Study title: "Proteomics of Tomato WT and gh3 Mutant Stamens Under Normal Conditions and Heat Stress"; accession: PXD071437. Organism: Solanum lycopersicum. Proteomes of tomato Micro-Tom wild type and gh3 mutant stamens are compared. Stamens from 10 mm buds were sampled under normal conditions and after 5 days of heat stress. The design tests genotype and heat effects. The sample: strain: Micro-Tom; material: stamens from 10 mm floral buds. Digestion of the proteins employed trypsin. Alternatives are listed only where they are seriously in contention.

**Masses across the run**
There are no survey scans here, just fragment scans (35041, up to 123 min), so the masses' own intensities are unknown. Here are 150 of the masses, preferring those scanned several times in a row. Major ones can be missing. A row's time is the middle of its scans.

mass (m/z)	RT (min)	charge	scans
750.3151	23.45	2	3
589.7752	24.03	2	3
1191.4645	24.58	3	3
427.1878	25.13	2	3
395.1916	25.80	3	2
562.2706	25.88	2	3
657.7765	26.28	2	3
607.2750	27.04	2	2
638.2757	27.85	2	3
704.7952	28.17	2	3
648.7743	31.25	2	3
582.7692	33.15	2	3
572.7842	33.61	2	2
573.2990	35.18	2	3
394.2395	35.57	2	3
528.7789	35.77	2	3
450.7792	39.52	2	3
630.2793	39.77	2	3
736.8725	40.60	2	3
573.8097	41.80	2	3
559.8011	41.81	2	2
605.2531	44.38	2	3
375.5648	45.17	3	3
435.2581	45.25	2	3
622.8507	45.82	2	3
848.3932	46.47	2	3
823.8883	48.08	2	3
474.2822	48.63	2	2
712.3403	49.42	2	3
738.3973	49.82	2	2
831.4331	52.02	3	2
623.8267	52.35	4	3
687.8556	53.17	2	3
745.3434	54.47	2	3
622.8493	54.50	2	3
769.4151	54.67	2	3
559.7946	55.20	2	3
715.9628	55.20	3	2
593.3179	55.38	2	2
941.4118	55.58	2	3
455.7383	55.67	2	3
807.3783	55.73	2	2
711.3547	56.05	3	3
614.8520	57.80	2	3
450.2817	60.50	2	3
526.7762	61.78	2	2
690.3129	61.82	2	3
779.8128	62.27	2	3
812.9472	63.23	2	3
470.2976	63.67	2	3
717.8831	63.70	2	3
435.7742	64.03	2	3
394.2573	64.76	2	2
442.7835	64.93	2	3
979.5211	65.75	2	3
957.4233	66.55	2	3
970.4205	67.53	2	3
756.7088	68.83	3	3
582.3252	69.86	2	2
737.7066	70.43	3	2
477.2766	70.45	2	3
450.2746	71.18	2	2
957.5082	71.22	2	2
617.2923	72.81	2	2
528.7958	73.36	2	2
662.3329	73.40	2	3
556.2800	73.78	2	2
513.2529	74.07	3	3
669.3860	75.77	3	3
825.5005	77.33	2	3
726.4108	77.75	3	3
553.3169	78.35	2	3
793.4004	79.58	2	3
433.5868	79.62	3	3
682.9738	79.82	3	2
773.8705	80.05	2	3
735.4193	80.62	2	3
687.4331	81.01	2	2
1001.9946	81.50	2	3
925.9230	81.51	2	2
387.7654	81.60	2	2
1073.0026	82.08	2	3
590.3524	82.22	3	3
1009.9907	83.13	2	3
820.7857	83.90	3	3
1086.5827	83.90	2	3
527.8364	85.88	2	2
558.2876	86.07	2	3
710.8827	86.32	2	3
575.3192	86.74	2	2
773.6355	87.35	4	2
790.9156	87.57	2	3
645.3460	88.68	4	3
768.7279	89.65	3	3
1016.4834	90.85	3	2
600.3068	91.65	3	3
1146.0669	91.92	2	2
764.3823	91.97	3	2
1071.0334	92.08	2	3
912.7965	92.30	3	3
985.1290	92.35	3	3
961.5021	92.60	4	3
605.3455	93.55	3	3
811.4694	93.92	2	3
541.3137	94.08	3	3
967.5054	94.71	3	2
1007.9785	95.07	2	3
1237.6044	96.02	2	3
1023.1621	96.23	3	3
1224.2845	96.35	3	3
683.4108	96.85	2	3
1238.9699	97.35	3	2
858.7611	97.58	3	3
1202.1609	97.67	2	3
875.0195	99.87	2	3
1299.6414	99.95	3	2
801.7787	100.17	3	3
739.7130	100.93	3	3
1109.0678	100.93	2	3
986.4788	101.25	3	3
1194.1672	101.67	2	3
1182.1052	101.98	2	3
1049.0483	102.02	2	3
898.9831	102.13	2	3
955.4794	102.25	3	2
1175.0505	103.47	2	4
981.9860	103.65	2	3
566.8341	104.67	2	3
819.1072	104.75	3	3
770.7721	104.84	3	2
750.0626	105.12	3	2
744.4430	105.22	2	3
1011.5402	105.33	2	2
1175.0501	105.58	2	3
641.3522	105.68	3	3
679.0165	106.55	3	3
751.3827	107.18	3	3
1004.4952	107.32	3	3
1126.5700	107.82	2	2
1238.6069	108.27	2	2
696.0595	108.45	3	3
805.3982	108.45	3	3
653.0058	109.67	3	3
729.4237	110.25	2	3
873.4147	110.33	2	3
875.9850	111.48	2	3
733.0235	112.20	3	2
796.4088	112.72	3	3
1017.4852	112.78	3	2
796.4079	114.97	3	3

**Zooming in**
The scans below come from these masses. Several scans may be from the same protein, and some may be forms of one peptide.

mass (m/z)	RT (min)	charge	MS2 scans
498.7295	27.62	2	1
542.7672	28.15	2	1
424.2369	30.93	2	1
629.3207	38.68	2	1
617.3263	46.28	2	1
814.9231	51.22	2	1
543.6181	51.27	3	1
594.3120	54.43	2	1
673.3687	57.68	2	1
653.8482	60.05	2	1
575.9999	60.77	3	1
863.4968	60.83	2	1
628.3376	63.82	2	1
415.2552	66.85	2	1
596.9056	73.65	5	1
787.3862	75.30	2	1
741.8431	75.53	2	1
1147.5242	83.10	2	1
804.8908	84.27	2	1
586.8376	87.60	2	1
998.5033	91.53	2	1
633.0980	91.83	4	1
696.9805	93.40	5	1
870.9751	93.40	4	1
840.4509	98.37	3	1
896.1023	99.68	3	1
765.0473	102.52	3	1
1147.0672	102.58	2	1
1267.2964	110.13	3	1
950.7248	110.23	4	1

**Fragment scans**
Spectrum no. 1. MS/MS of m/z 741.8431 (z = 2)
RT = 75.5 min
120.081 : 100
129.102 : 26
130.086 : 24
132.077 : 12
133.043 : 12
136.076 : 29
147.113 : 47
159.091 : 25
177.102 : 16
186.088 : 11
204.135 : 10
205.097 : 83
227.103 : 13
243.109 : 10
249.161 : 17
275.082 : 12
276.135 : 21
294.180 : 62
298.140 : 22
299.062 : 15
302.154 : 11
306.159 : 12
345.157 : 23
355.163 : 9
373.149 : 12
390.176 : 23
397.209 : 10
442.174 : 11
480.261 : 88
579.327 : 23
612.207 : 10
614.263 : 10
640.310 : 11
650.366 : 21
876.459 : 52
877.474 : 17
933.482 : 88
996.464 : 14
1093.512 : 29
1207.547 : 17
ID: FGANC(cam)GPEAVWFK
Confidence in the match: very high
Could also be: -
Peak labels: 120.081 -> imm. F, 129.102 -> y1-H2O, 130.086 -> y1-NH3, 133.043 -> imm. C(cam), 147.113 -> y1, 159.091 -> imm. W, 177.102 -> a2, 186.088 -> internal-AN, 205.097 -> b2, 227.103 -> internal-PE, 243.109 -> internal-GAN, 275.082 -> internal-NC(cam), 276.135 -> b3, 294.180 -> y2, 298.140 -> internal-PEA, 355.163 -> internal-GPEA, 373.149 -> b4-NH3, 390.176 -> b4, 397.209 -> internal-PEAV, 480.261 -> y3, 579.327 -> y4, 650.366 -> y5, 876.459 -> y7, 933.482 -> y8, 1093.512 -> y9, 1207.547 -> y10

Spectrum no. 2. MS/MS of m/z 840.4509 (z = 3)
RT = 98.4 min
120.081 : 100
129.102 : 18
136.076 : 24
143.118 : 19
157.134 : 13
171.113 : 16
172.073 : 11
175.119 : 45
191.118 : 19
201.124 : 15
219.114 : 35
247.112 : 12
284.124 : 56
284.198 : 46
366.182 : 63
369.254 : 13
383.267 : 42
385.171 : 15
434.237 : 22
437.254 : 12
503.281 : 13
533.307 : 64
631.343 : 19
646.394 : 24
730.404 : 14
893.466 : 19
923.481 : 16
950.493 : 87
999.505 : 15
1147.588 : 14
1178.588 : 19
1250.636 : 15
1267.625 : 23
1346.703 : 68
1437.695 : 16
ID: GIIVVGESGLFTPADIGYVQEAGVK
Confidence in the match: high
Could also be: -
Peak labels: 120.081 -> imm. F, 129.102 -> y1-H2O, 136.076 -> imm. Y, 143.118 -> a2, 171.113 -> b2, 284.124 -> internal-PAD, 284.198 -> b3, 383.267 -> b4, 385.171 -> internal-TPAD, 503.281 -> y5, 631.343 -> y6, 730.404 -> y7, 893.466 -> y8, 950.493 -> y9, 1178.588 -> y11, 1346.703 -> y13

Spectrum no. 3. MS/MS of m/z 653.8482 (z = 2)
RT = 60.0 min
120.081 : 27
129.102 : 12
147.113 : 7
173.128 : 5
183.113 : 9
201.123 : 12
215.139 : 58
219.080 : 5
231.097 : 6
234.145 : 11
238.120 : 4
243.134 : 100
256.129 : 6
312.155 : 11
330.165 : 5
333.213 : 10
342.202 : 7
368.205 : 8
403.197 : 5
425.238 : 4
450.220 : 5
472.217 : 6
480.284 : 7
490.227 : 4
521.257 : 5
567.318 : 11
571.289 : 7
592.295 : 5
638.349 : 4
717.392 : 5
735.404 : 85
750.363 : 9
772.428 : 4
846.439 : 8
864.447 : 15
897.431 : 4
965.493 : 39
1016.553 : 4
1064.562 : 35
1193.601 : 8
ID: IEVTEPASFSVK
Confidence in the match: very high
Could also be: -
Peak labels: 120.081 -> imm. F, 129.102 -> y1-H2O, 147.113 -> y1, 173.128 -> internal-VT-CO, 183.113 -> internal-VT-H2O, 201.123 -> internal-VT, 215.139 -> a2, 231.097 -> internal-TE, 238.120 -> internal-PAS-H2O, 243.134 -> b2, 256.129 -> internal-PAS, 312.155 -> internal-EVT-H2O, 330.165 -> internal-EVT, 333.213 -> y3, 342.202 -> b3, 368.205 -> y7^2, 403.197 -> internal-PASF, 425.238 -> b4-H2O, 480.284 -> y4, 490.227 -> internal-PASFS, 567.318 -> y5, 638.349 -> y6, 717.392 -> y7-H2O, 735.404 -> y7, 846.439 -> y8-H2O, 864.447 -> y8, 965.493 -> y9, 1064.562 -> y10, 1193.601 -> y11

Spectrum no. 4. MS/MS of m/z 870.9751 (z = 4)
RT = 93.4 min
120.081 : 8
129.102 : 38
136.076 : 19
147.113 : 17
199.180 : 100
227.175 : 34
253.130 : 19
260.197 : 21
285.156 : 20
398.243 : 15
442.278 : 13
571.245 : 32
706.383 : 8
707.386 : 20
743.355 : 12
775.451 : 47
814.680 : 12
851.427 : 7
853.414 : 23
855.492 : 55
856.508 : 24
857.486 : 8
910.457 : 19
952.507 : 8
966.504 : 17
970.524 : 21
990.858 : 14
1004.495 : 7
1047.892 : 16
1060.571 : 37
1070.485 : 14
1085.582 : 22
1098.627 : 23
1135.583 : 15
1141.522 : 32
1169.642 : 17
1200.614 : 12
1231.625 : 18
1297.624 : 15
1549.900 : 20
ID: IINGLDLEDKLHPGGPFDPLGLAKDPDQAAILK
Confidence in the match: high
Could also be: -
Peak labels: 120.081 -> imm. F, 129.102 -> y1-H2O, 147.113 -> y1, 199.180 -> a2, 227.175 -> b2, 260.197 -> y2, 285.156 -> internal-ING, 398.243 -> b4, 707.386 -> y21^3, 775.451 -> y15^2, 855.492 -> y8, 952.507 -> y27^3, 966.504 -> b18^2, 970.524 -> y9, 990.858 -> y28^3, 1060.571 -> y21^2, 1085.582 -> y31^3, 1098.627 -> y10, 1169.642 -> y11, 1549.900 -> y15

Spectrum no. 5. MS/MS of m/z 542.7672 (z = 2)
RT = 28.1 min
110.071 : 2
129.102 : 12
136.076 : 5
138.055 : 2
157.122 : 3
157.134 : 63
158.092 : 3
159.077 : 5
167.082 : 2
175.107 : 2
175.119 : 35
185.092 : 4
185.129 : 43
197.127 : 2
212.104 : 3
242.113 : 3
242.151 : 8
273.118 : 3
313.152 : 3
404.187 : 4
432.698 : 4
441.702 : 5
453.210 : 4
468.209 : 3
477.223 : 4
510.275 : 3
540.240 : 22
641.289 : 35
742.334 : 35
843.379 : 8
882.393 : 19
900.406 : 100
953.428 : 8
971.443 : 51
ID: LAGTTTSYDR
Confidence in the match: very high
Could also be: -
Peak labels: 136.076 -> imm. Y, 157.134 -> a2, 158.092 -> y1-NH3, 159.077 -> internal-GT, 175.119 -> y1, 185.129 -> b2, 242.151 -> b3, 273.118 -> y2-NH3, 441.702 -> y8-H2O^2, 453.210 -> y3, 477.223 -> y9-H2O^2, 540.240 -> y4, 641.289 -> y5, 742.334 -> y6, 843.379 -> y7, 882.393 -> y8-H2O, 900.406 -> y8, 953.428 -> y9-H2O, 971.443 -> y9

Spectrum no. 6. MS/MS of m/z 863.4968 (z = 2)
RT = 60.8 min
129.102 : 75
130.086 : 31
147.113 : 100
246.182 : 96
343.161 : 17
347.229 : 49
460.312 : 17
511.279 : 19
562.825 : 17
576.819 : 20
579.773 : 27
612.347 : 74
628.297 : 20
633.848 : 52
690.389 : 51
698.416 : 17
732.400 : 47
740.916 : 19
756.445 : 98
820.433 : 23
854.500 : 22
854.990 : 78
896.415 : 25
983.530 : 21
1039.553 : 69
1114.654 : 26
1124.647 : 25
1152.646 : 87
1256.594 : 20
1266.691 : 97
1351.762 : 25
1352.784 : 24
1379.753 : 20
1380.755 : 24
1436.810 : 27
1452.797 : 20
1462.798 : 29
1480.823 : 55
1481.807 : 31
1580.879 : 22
ID: VDQLRPTATGLNLTVK
Confidence in the match: very high
Could also be: -
Peak labels: 129.102 -> y1-H2O, 130.086 -> y1-NH3, 147.113 -> y1, 246.182 -> y2, 343.161 -> b3, 347.229 -> y3, 460.312 -> y4, 511.279 -> b10-H2O^2, 576.819 -> b11^2, 612.347 -> b5, 633.848 -> b12^2, 690.389 -> b13^2, 732.400 -> b14-NH3^2, 740.916 -> b14^2, 756.445 -> y14^2, 854.500 -> precursor-H2O^2, 854.990 -> precursor-NH3^2, 1039.553 -> b10, 1114.654 -> y11, 1124.647 -> a11, 1152.646 -> b11, 1266.691 -> b12, 1379.753 -> b13, 1380.755 -> b13 iso1, 1462.798 -> b14-H2O, 1480.823 -> b14

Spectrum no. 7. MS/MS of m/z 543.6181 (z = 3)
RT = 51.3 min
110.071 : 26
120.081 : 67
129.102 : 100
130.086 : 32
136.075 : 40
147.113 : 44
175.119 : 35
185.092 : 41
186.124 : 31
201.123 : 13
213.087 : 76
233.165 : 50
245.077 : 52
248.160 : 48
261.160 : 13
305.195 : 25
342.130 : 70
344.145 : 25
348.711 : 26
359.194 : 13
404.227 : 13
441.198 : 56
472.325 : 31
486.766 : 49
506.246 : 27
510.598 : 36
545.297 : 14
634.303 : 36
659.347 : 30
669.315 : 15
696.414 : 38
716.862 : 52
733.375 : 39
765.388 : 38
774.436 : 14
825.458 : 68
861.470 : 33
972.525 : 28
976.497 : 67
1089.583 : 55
ID: VPDEVIDKVQEETK
Confidence in the match: very high
Could also be: -
Peak labels: 129.102 -> y1-H2O, 130.086 -> y1-NH3, 147.113 -> y1, 248.160 -> y2, 342.130 -> internal-PDE, 344.145 -> internal-DEV, 359.194 -> y3-H2O, 441.198 -> b4, 506.246 -> y4, 510.598 -> y13^3, 545.297 -> y9^2, 634.303 -> y5, 659.347 -> y11^2, 716.862 -> y12^2, 733.375 -> y6, 765.388 -> y13^2, 861.470 -> y7, 976.497 -> y8, 1089.583 -> y9

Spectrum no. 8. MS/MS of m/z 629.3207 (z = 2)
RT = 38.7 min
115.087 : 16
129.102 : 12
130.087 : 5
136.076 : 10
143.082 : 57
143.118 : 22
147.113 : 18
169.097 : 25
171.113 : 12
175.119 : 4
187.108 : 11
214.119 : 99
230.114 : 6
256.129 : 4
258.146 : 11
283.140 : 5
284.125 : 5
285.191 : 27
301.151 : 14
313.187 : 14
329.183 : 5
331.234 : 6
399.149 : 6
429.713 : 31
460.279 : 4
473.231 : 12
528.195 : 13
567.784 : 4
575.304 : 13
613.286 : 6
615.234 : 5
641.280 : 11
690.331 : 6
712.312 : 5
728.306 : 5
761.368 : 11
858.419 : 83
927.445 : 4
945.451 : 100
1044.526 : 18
ID: AAAVSPADDELAK
Confidence in the match: very high
Could also be: -
Peak labels: 115.087 -> a2, 129.102 -> y1-H2O, 130.087 -> y1-NH3, 143.082 -> b2, 143.118 -> internal-AV-CO, 147.113 -> y1, 169.097 -> internal-PA, 171.113 -> internal-AV, 187.108 -> internal-VS, 214.119 -> b3, 256.129 -> internal-SPA, 258.146 -> internal-AVS, 284.125 -> internal-PAD, 285.191 -> a4, 313.187 -> b4, 329.183 -> internal-AAVS, 331.234 -> y3, 399.149 -> internal-PADD, 429.713 -> y8^2, 460.279 -> y4, 473.231 -> y9^2, 528.195 -> internal-PADDE, 575.304 -> y5, 641.280 -> internal-PADDEL, 690.331 -> y6, 761.368 -> y7, 858.419 -> y8, 927.445 -> y9-H2O, 945.451 -> y9, 1044.526 -> y10

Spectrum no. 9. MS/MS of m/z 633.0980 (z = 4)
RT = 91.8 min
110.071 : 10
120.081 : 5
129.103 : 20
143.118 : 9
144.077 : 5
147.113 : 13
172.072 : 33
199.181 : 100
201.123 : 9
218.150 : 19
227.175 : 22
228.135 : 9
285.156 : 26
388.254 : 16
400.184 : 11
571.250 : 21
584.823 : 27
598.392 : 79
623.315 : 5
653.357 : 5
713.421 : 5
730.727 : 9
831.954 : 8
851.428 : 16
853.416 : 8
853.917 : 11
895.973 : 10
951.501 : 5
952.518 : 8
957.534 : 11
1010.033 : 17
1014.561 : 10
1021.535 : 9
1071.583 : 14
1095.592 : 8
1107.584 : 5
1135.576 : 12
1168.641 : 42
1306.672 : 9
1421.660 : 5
Against scan 4, this peptide measures about 951.51 Da lighter. The peaks in common include that scan's b2 and y1. Moved by the same mass, divided by the ion's charge: that scan's y15 to 598.392 (y6 here), y21^2 to 584.823 (y12^2 here).
ID: IINGLDLEDKLHPGGPFDPLGLAK
Confidence in the match: very high
Could also be: -
Peak labels: 110.071 -> imm. H, 120.081 -> imm. F, 129.103 -> y1-H2O, 144.077 -> internal-NG-CO, 147.113 -> y1, 172.072 -> internal-NG, 199.181 -> a2, 201.123 -> y2-NH3, 218.150 -> y2, 227.175 -> b2, 228.135 -> internal-IN, 285.156 -> internal-ING, 388.254 -> y4, 400.184 -> internal-NGLD, 571.250 -> internal-PGGPFD, 584.823 -> y12^2, 598.392 -> y6, 653.357 -> y13^2, 713.421 -> y7, 895.973 -> y17^2, 952.518 -> y18^2, 957.534 -> y9, 1010.033 -> y19^2, 1014.561 -> y10, 1071.583 -> y11, 1168.641 -> y12

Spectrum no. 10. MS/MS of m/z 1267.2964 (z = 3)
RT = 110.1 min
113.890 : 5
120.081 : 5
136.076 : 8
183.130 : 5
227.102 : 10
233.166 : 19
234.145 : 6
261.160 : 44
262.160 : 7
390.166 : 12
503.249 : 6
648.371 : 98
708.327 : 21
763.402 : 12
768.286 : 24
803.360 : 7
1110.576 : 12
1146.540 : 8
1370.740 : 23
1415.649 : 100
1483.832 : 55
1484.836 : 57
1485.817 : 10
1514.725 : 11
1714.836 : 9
ID: IFLPEGLLDRSEIPEYLNGEVPGDYGYDPFGLSK
Confidence in the match: high
Could also be: -
Peak labels: 120.081 -> imm. F, 136.076 -> imm. Y, 227.102 -> internal-PE, 233.166 -> a2, 234.145 -> y2, 261.160 -> b2, 390.166 -> internal-PEY, 503.249 -> internal-IPEY, 648.371 -> y6, 708.327 -> y13^2, 763.402 -> y7, 1146.540 -> y10, 1370.740 -> b12, 1415.649 -> y13, 1483.832 -> b13, 1484.836 -> b13 iso1, 1514.725 -> y14

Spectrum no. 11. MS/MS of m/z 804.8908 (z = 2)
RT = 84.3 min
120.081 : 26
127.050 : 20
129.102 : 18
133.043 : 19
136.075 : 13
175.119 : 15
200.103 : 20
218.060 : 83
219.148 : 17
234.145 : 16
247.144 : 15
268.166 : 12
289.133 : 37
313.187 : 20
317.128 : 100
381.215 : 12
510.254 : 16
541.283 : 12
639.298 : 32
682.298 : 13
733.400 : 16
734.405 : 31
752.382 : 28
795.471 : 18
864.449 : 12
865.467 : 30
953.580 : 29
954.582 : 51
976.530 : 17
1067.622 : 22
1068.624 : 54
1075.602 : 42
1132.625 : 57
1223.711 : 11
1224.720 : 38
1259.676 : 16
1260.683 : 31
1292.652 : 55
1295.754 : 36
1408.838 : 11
ID: C(cam)GVC(cam)GPILIEEFSK
Confidence in the match: very high
Could also be: -
Peak labels: 120.081 -> imm. F, 129.102 -> y1-H2O, 133.043 -> a1, 218.060 -> b2, 234.145 -> y2, 268.166 -> internal-GPI, 289.133 -> a3, 317.128 -> b3, 381.215 -> y3, 510.254 -> y4, 639.298 -> y5, 752.382 -> y6, 865.467 -> y7, 1075.602 -> y9, 1132.625 -> y10, 1292.652 -> y11
Likely also present: QALAGVNPVNIELLR/2 at m/z 803.97, with 175.119 -> y1, 200.103 -> b2, 313.187 -> b3, 953.580 -> y8, 1067.622 -> y9, 1223.711 -> y11

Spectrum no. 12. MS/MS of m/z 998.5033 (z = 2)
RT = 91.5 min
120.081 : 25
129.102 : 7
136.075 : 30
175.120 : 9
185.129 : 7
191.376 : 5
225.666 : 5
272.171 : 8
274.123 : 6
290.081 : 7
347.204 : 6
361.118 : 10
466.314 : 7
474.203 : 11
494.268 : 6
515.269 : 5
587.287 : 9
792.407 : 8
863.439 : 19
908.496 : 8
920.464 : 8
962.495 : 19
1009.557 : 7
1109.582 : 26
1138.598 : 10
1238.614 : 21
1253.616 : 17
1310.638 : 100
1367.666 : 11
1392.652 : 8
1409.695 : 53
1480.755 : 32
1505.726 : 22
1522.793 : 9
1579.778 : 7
ID: LAEC(cam)LVGDETGMIIFTAR
Confidence in the match: high
Could also be: -
Peak labels: 120.081 -> imm. F, 175.120 -> y1, 185.129 -> b2, 274.123 -> internal-C(cam)L, 290.081 -> internal-EC(cam), 347.204 -> y3, 361.118 -> internal-AEC(cam), 474.203 -> b4, 494.268 -> y4, 587.287 -> b5, 908.496 -> y8, 1009.557 -> y9, 1138.598 -> y10, 1253.616 -> y11, 1310.638 -> y12, 1409.695 -> y13, 1522.793 -> y14

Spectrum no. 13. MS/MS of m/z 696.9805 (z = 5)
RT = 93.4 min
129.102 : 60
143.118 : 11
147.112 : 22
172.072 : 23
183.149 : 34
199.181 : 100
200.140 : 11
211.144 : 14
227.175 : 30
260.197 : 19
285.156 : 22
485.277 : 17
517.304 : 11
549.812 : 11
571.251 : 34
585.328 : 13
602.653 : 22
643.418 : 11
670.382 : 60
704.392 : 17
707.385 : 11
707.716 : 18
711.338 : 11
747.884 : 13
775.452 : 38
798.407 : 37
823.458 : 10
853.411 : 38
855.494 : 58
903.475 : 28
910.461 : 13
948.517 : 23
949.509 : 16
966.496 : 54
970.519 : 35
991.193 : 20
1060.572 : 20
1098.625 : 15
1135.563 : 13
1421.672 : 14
The same neutral mass as scan 4, at another charge and at about the same time. Shared peaks include that scan's y1, y2, y8, y9, y10, y15^2, y21^2 and y21^3.
ID: IINGLDLEDKLHPGGPFDPLGLAKDPDQAAILK
Confidence in the match: high
Could also be: -
Peak labels: 129.102 -> y1-H2O, 147.112 -> y1, 172.072 -> internal-NG, 183.149 -> internal-PL-CO, 199.181 -> a2, 200.140 -> internal-AK, 211.144 -> internal-PL, 227.175 -> b2, 260.197 -> y2, 285.156 -> internal-ING, 517.304 -> y15^3, 549.812 -> y10^2, 571.251 -> internal-PGGPFD, 585.328 -> y11^2, 643.418 -> y6, 670.382 -> y13^2, 707.385 -> y21^3, 707.716 -> y21^3 iso1, 775.452 -> y15^2, 855.494 -> y8, 966.496 -> b18^2, 970.519 -> y9, 1060.572 -> y21^2, 1098.625 -> y10

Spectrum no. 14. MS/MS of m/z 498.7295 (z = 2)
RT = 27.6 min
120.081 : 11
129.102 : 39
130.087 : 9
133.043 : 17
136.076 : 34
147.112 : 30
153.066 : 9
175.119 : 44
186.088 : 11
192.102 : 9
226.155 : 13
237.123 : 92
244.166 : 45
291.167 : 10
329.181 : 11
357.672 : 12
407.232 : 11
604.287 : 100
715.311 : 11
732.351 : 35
ID: unidentified

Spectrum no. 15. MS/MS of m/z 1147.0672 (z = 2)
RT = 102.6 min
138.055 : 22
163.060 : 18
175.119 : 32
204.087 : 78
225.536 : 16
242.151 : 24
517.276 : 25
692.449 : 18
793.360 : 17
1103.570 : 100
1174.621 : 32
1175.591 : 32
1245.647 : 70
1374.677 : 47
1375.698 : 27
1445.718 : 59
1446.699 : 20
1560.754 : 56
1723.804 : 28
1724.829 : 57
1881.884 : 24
ID: GLIQSAYDAEAAGSSLLENIDR
Confidence in the match: high
Could also be: -
Peak labels: 175.119 -> y1, 242.151 -> internal-IQ, 517.276 -> y4, 1103.570 -> y10, 1174.621 -> y11, 1245.647 -> y12, 1374.677 -> y13, 1445.718 -> y14, 1560.754 -> y15, 1723.804 -> y16, 1881.884 -> y18

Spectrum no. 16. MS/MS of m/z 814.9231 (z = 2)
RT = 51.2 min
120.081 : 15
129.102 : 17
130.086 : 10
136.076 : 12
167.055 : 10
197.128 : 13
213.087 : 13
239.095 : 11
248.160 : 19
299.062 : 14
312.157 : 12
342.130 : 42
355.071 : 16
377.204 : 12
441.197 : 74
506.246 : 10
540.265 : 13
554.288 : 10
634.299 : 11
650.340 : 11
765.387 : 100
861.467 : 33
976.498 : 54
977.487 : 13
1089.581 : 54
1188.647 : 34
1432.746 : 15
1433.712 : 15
Same neutral mass as scan 7, at another charge and at about the same time. Recurring here: scan 7's b4, y2, y4, y5, y7, y8, y9 and y13^2.
ID: VPDEVIDKVQEETK
Confidence in the match: very high
Could also be: -
Peak labels: 129.102 -> y1-H2O, 130.086 -> y1-NH3, 197.128 -> b2, 213.087 -> internal-PD, 248.160 -> y2, 312.157 -> b3, 342.130 -> internal-PDE, 377.204 -> y3, 441.197 -> b4, 506.246 -> y4, 540.265 -> b5, 634.299 -> y5, 650.340 -> y11-H2O^2, 765.387 -> y13^2, 861.467 -> y7, 976.498 -> y8, 1089.581 -> y9, 1188.647 -> y10

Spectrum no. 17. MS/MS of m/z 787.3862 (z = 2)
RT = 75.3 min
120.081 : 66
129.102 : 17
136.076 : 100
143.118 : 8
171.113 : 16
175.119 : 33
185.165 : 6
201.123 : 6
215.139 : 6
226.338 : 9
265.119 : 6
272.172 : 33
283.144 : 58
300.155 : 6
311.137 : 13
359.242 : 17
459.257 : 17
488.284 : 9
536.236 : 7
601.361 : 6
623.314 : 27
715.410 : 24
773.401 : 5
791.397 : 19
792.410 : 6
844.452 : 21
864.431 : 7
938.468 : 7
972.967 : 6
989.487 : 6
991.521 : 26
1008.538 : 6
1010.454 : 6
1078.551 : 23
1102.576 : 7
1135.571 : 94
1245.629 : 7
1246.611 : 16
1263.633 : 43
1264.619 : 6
ID: YFQGSFENLEAIR
Confidence in the match: very high
Could also be: -
Peak labels: 120.081 -> imm. F, 136.076 -> imm. Y, 175.119 -> y1, 283.144 -> a2, 311.137 -> b2, 359.242 -> y3, 488.284 -> y4, 601.361 -> y5, 623.314 -> y11-H2O^2, 715.410 -> y6, 844.452 -> y7, 991.521 -> y8, 1078.551 -> y9, 1135.571 -> y10, 1245.629 -> y11-H2O, 1246.611 -> y11-NH3, 1263.633 -> y11

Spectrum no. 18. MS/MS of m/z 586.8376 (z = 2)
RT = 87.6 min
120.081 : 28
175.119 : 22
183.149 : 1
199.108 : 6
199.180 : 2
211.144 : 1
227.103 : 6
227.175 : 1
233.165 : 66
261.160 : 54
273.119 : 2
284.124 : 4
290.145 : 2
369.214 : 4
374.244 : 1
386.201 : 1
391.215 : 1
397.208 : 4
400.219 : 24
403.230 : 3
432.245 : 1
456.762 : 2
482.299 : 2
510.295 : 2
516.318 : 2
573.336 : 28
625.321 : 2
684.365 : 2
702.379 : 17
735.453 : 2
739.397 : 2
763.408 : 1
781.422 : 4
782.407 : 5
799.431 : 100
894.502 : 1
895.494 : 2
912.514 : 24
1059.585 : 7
ID: IFLPEGLLDR
Confidence in the match: very high
Could also be: -
Peak labels: 120.081 -> imm. F, 175.119 -> y1, 183.149 -> internal-LP-CO, 199.108 -> internal-PE-CO, 199.180 -> internal-LL-CO, 211.144 -> internal-LP, 227.103 -> internal-PE, 227.175 -> internal-LL, 233.165 -> a2, 261.160 -> b2, 273.119 -> y2-NH3, 284.124 -> internal-PEG, 290.145 -> y2, 374.244 -> b3, 386.201 -> y3-NH3, 391.215 -> y7-H2O^2, 397.208 -> internal-LPEG, 400.219 -> y7^2, 403.230 -> y3, 456.762 -> y8^2, 510.295 -> internal-PEGLL, 516.318 -> y4, 573.336 -> y5, 625.321 -> internal-PEGLLD, 684.365 -> y6-H2O, 702.379 -> y6, 781.422 -> y7-H2O, 782.407 -> y7-NH3, 799.431 -> y7, 894.502 -> y8-H2O, 895.494 -> y8-NH3, 912.514 -> y8, 1059.585 -> y9

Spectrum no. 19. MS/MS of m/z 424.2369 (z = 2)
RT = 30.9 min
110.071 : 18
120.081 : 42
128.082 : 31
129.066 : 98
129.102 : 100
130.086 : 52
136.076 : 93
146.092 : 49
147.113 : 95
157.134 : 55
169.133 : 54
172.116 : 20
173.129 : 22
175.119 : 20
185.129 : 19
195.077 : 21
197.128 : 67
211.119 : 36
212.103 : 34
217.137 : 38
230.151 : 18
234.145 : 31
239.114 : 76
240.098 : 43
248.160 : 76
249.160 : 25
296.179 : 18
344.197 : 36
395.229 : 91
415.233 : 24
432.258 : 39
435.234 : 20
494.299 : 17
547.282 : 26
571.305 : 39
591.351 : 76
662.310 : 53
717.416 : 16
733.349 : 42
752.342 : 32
ID: QQPVFTK
Confidence in the match: very high
Could also be: -
Peak labels: 120.081 -> imm. F, 129.102 -> y1-H2O, 130.086 -> y1-NH3, 147.113 -> y1, 230.151 -> y2-H2O, 239.114 -> b2-H2O, 240.098 -> b2-NH3, 248.160 -> y2, 296.179 -> y5^2, 344.197 -> internal-PVF, 395.229 -> y3, 415.233 -> precursor-H2O^2, 435.234 -> b4-H2O, 494.299 -> y4, 591.351 -> y5
Likely also present: LADDLSGR/2 at m/z 423.72, with 175.119 -> y1, 185.129 -> b2, 432.258 -> y4, 547.282 -> y5, 662.310 -> y6, 733.349 -> y7

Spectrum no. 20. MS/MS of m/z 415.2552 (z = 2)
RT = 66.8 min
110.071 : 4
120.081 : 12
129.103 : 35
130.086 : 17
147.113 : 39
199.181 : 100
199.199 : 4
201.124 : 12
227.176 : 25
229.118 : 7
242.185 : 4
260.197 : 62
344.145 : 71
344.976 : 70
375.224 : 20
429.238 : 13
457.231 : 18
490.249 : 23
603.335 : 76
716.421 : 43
ID: LLLDDLK
Confidence in the match: moderate
Could also be: LLIDDLK (very low)
Peak labels (top candidate): 129.103 -> y1-H2O, 130.086 -> y1-NH3, 147.113 -> y1, 199.181 -> a2, 201.124 -> internal-LD-CO, 227.176 -> b2, 229.118 -> internal-LD, 242.185 -> y2-H2O, 260.197 -> y2, 344.145 -> internal-LDD, 375.224 -> y3, 457.231 -> internal-LLDD, 490.249 -> y4, 603.335 -> y5, 716.421 -> y6

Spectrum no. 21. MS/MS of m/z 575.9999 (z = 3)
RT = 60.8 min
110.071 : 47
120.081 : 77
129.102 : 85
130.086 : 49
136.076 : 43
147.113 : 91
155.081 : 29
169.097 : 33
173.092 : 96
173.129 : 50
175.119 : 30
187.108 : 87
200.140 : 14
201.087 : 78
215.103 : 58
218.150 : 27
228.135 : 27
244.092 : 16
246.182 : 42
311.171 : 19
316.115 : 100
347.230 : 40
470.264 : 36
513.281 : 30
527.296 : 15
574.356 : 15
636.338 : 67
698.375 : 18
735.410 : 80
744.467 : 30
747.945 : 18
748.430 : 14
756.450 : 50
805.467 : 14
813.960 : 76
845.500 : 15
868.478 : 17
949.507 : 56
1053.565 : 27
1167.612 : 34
Same neutral mass as scan 6, in a different charge state and at about the same time. The peaks in common include that scan's y1, y2, y3 and y14^2.
ID: VDQLRPTATGLNLTVK
Confidence in the match: very high
Could also be: -
Peak labels: 129.102 -> y1-H2O, 130.086 -> y1-NH3, 147.113 -> y1, 187.108 -> a2, 215.103 -> b2, 246.182 -> y2, 347.230 -> y3, 513.281 -> internal-DQLR, 574.356 -> y5, 744.467 -> y7, 756.450 -> y14^2, 813.960 -> y15^2

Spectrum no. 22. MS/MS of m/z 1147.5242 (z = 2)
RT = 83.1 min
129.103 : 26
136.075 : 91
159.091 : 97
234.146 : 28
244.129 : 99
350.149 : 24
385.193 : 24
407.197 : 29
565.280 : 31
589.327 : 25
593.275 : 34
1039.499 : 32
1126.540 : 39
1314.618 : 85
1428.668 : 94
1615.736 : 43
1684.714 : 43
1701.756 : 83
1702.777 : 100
ID: SGVYWSWNSTSSSFENQLSK
Confidence in the match: high
Could also be: -
Peak labels: 129.103 -> y1-H2O, 136.075 -> imm. Y, 159.091 -> imm. W, 234.146 -> y2, 244.129 -> b3, 350.149 -> internal-YW, 407.197 -> b4, 565.280 -> a5, 589.327 -> y5, 593.275 -> b5, 1039.499 -> y9, 1126.540 -> y10, 1314.618 -> y12, 1428.668 -> y13, 1684.714 -> y15-NH3, 1701.756 -> y15

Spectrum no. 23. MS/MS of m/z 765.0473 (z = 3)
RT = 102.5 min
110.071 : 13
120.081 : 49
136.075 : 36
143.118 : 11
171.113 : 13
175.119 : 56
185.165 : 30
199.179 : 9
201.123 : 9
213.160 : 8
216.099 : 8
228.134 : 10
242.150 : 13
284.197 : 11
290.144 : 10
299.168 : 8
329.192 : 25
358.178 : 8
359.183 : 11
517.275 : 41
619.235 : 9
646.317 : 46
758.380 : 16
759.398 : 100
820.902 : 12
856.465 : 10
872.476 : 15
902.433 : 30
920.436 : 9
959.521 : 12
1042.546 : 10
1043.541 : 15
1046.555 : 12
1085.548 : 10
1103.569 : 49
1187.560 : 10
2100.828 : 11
Same neutral mass as scan 15, at another charge and at about the same time. Shared peaks include that scan's y1, y4 and y10.
ID: GLIQSAYDAEAAGSSLLENIDR
Confidence in the match: very high
Could also be: -
Peak labels: 136.075 -> imm. Y, 143.118 -> a2, 171.113 -> b2, 175.119 -> y1, 201.123 -> internal-SL, 216.099 -> internal-QS, 228.134 -> internal-NI, 242.150 -> internal-IQ, 284.197 -> b3, 290.144 -> y2, 517.275 -> y4, 646.317 -> y5, 759.398 -> y6, 872.476 -> y7, 902.433 -> b9-NH3, 959.521 -> y8, 1046.555 -> y9, 1085.548 -> y10-H2O, 1103.569 -> y10

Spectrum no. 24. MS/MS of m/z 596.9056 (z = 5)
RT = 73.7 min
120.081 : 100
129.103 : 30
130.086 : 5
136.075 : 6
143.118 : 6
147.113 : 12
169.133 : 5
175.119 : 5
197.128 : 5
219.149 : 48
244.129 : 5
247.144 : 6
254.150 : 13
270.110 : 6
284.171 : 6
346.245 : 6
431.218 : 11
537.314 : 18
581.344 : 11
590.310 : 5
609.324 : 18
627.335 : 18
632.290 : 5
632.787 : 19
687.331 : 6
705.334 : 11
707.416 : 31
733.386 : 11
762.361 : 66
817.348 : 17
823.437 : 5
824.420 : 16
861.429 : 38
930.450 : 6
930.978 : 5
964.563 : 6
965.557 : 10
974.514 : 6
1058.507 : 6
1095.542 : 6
ID: not identified

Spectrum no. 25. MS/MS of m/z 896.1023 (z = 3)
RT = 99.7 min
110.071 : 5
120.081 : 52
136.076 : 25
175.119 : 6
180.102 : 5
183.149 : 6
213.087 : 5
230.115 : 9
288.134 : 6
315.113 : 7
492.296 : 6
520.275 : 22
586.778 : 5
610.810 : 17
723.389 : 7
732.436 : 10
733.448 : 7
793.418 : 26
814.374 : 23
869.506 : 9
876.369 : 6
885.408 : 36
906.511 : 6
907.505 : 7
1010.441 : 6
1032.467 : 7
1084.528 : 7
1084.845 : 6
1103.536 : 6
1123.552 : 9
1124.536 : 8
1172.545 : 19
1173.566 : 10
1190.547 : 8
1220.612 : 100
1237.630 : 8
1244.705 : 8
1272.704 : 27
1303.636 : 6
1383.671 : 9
ID: FHEETGIAFASLYPGC(cam)IAETGLFR
Confidence in the match: very high
Could also be: -
Peak labels: 110.071 -> imm. H, 120.081 -> imm. F, 136.076 -> imm. Y, 175.119 -> y1, 315.113 -> internal-PGC(cam), 492.296 -> y4, 586.778 -> b11-H2O^2, 610.810 -> y11^2, 793.418 -> y7, 814.374 -> b7, 885.408 -> b8, 906.511 -> y8, 1032.467 -> b9, 1103.536 -> b10, 1123.552 -> y10, 1172.545 -> b11-H2O, 1190.547 -> b11, 1220.612 -> y11, 1303.636 -> b12, 1383.671 -> y12

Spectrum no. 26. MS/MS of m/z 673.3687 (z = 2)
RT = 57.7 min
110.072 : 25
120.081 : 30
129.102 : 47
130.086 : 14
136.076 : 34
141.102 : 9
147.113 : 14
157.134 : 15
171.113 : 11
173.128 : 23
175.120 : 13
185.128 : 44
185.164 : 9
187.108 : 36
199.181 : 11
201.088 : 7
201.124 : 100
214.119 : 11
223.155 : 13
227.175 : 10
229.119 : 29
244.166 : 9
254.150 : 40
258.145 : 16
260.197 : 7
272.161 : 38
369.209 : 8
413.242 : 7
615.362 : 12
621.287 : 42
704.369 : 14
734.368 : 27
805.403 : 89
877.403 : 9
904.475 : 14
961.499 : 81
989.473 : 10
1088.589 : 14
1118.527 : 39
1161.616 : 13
ID: LASLGVALSNGSEK
Confidence in the match: very high
Could also be: -
Peak labels: 129.102 -> y1-H2O, 130.086 -> y1-NH3, 147.113 -> y1, 157.134 -> a2, 171.113 -> internal-LG, 173.128 -> internal-SL-CO, 185.128 -> b2, 201.124 -> internal-SL, 244.166 -> a3, 254.150 -> b3-H2O, 258.145 -> y2-H2O, 272.161 -> b3, 621.287 -> y6, 734.368 -> y7, 805.403 -> y8, 904.475 -> y9, 961.499 -> y10, 1161.616 -> y12

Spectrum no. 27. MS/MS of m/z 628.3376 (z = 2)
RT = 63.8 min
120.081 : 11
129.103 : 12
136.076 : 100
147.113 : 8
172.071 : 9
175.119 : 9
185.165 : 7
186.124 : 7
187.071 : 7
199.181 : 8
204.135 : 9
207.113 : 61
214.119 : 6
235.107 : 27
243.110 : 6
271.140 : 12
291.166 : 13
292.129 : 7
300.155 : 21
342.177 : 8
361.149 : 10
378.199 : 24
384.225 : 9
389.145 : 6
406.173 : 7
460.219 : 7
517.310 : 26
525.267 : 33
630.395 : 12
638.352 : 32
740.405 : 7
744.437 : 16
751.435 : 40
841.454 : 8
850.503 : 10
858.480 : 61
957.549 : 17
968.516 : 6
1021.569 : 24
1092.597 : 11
ID: YAGNVIIFSSGK
Confidence in the match: very high
Could also be: -
Peak labels: 120.081 -> imm. F, 129.103 -> y1-H2O, 136.076 -> imm. Y, 147.113 -> y1, 172.071 -> internal-GN, 186.124 -> y2-H2O, 204.135 -> y2, 207.113 -> a2, 214.119 -> internal-NV, 235.107 -> b2, 243.110 -> internal-AGN, 271.140 -> internal-GNV, 291.166 -> y3, 292.129 -> b3, 342.177 -> internal-AGNV, 378.199 -> y4, 384.225 -> internal-GNVI, 389.145 -> b4-NH3, 406.173 -> b4, 525.267 -> y5, 638.352 -> y6, 751.435 -> y7, 850.503 -> y8, 1021.569 -> y10, 1092.597 -> y11
Likely also present: ADLVNNLGTIAR/2 at m/z 628.85, with 175.119 -> y1, 187.071 -> b2, 300.155 -> b3, 517.310 -> y5, 630.395 -> y6, 744.437 -> y7, 858.480 -> y8, 957.549 -> y9

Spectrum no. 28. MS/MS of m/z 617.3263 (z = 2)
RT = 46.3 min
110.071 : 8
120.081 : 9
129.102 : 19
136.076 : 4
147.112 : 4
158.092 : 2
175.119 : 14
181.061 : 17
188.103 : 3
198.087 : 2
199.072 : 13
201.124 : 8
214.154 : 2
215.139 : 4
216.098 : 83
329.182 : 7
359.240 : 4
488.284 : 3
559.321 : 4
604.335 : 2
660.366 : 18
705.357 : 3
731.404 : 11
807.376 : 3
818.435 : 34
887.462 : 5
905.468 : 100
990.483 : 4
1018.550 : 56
ID: SQISSATAEALR
Confidence in the match: very high
Could also be: -
Peak labels: 158.092 -> y1-NH3, 175.119 -> y1, 188.103 -> a2, 198.087 -> b2-H2O, 199.072 -> b2-NH3, 201.124 -> internal-IS, 216.098 -> b2, 329.182 -> b3, 359.240 -> y3, 488.284 -> y4, 559.321 -> y5, 660.366 -> y6, 731.404 -> y7, 818.435 -> y8, 887.462 -> y9-H2O, 905.468 -> y9, 1018.550 -> y10

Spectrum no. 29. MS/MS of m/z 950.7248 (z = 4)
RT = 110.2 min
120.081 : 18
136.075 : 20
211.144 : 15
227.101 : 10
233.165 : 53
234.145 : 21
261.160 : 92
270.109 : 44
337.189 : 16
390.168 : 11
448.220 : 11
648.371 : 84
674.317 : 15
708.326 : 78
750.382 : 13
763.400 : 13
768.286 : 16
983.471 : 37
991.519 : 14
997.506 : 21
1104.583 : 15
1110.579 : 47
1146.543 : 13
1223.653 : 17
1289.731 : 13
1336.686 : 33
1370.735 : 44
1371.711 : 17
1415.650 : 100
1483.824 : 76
Same neutral mass as scan 10, at another charge and at about the same time. The peaks in common include that scan's b12, b13, y2, y6, y7, y10, y13 and y13^2.
ID: IFLPEGLLDRSEIPEYLNGEVPGDYGYDPFGLSK
Confidence in the match: high
Could also be: -
Peak labels: 120.081 -> imm. F, 136.075 -> imm. Y, 211.144 -> internal-LP, 227.101 -> internal-PE, 233.165 -> a2, 234.145 -> y2, 261.160 -> b2, 270.109 -> internal-PGD, 390.168 -> internal-PEY, 448.220 -> internal-YLNG, 648.371 -> y6, 674.317 -> internal-PEYLNG, 708.326 -> y13^2, 763.400 -> y7, 983.471 -> y9, 1146.543 -> y10, 1370.735 -> b12, 1415.650 -> y13, 1483.824 -> b13

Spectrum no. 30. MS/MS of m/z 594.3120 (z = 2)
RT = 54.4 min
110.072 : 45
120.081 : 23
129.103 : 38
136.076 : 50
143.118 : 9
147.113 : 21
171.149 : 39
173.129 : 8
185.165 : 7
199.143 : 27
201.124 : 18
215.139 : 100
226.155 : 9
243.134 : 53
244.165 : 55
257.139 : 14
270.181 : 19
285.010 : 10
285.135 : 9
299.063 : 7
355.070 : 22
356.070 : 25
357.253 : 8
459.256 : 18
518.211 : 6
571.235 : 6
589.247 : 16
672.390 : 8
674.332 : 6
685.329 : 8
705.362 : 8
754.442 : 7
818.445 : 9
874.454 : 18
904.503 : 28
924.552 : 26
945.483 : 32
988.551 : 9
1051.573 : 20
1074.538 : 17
ID: LEASDSDLLPK
Confidence in the match: very high
Could also be: -
Peak labels: 129.103 -> y1-H2O, 147.113 -> y1, 215.139 -> a2, 226.155 -> y2-H2O, 243.134 -> b2, 244.165 -> y2, 357.253 -> y3, 672.390 -> y6, 874.454 -> y8, 945.483 -> y9, 1074.538 -> y10

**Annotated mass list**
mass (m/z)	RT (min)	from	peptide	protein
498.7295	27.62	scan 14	unlabelled	-
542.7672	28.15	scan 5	LAGTTTSYDR	Uncharacterized protein (A0A3Q7FDP7)
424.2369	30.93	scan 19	QQPVFTK	Single-stranded DNA binding protein Ssb-like OB fold domain-containing protein (A0A3Q7GCI1)
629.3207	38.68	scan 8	AAAVSPADDELAK	Protein kinase domain-containing protein (A0A3Q7GV49)
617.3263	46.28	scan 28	SQISSATAEALR	Uncharacterized protein (A0A3Q7HNB6)
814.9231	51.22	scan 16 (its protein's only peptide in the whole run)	VPDEVIDKVQEETK	LSM4 (rests on one peptide)
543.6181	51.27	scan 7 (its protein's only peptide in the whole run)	VPDEVIDKVQEETK	LSM4 (rests on one peptide)
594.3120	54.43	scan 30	LEASDSDLLPK	Uncharacterized protein (A0A3Q7FDP7)
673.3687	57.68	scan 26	LASLGVALSNGSEK	Uncharacterized protein (A0A3Q7HNB6)
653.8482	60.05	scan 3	IEVTEPASFSVK	Single-stranded DNA binding protein Ssb-like OB fold domain-containing protein (A0A3Q7GCI1)
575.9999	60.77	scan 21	VDQLRPTATGLNLTVK	Single-stranded DNA binding protein Ssb-like OB fold domain-containing protein (A0A3Q7GCI1)
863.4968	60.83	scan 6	VDQLRPTATGLNLTVK	Single-stranded DNA binding protein Ssb-like OB fold domain-containing protein (A0A3Q7GCI1)
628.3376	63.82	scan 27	YAGNVIIFSSGK	Uncharacterized protein (A0A3Q7FDP7)
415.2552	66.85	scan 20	LLLDDLK (I or L uncertain)	POR2
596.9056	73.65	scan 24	unlabelled	-
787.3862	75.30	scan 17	YFQGSFENLEAIR	indole-3-glycerol-phosphate synthase (A0A3Q7GED7)
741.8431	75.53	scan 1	FGANC(cam)GPEAVWFK	Protein kinase domain-containing protein (A0A3Q7GV49)
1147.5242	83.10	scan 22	SGVYWSWNSTSSSFENQLSK	POR2
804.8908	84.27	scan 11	C(cam)GVC(cam)GPILIEEFSK	Uncharacterized protein (A0A3Q7FDP7)
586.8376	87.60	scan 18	IFLPEGLLDR	Protein kinase domain-containing protein (A0A3Q7GV49)
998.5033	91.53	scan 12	LAEC(cam)LVGDETGMIIFTAR	Single-stranded DNA binding protein Ssb-like OB fold domain-containing protein (A0A3Q7GCI1)
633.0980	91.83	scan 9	IINGLDLEDKLHPGGPFDPLGLAK	Protein kinase domain-containing protein (A0A3Q7GV49)
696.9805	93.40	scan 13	IINGLDLEDKLHPGGPFDPLGLAKDPDQAAILK	Protein kinase domain-containing protein (A0A3Q7GV49)
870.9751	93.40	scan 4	IINGLDLEDKLHPGGPFDPLGLAKDPDQAAILK	Protein kinase domain-containing protein (A0A3Q7GV49)
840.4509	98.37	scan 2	GIIVVGESGLFTPADIGYVQEAGVK	indole-3-glycerol-phosphate synthase (A0A3Q7GED7)
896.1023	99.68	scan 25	FHEETGIAFASLYPGC(cam)IAETGLFR	POR2
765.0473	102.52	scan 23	GLIQSAYDAEAAGSSLLENIDR	Uncharacterized protein (A0A3Q7HNB6)
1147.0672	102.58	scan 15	GLIQSAYDAEAAGSSLLENIDR	Uncharacterized protein (A0A3Q7HNB6)
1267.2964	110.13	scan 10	IFLPEGLLDRSEIPEYLNGEVPGDYGYDPFGLSK	Protein kinase domain-containing protein (A0A3Q7GV49)
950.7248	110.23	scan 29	IFLPEGLLDRSEIPEYLNGEVPGDYGYDPFGLSK	Protein kinase domain-containing protein (A0A3Q7GV49)

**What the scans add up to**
- Scans 1, 4, 8, 9, 10, 13, 18 and 29: 6 peptides of Protein kinase domain-containing protein (A0A3Q7GV49). These scans cover residues 55-67, 75-108, 143-155 and 196-228 of its 982 residues.
- Scans 2 and 17: 2 peptides of indole-3-glycerol-phosphate synthase (A0A3Q7GED7). These scans cover residues 235-247 and 359-383 of its 411 residues.
- Scans 3, 6, 12, 19 and 21: 4 peptides of Single-stranded DNA binding protein Ssb-like OB fold domain-containing protein (LOC101251472, A0A3Q7GCI1). These scans cover residues 7-29, 48-65 and 102-113 of its 131 residues.
- Scans 5, 11, 27 and 30: 4 peptides of Uncharacterized protein (LOC101262369, A0A3Q7FDP7). These scans cover residues 70-79, 95-105, 196-209 and 233-244 of its 387 residues.
- Scans 15, 23, 26 and 28: 3 peptides of Uncharacterized protein (LOC101246947, A0A3Q7HNB6). These scans cover residues 281-302, 331-342 and 548-561 of its 587 residues.
- Scans 20, 22 and 25: 3 peptides of NADPH-protochlorophyllide oxidoreductase (POR2, A0A3Q7HEX8). These scans cover residues 206-212, 292-315 and 358-377 of its 399 residues.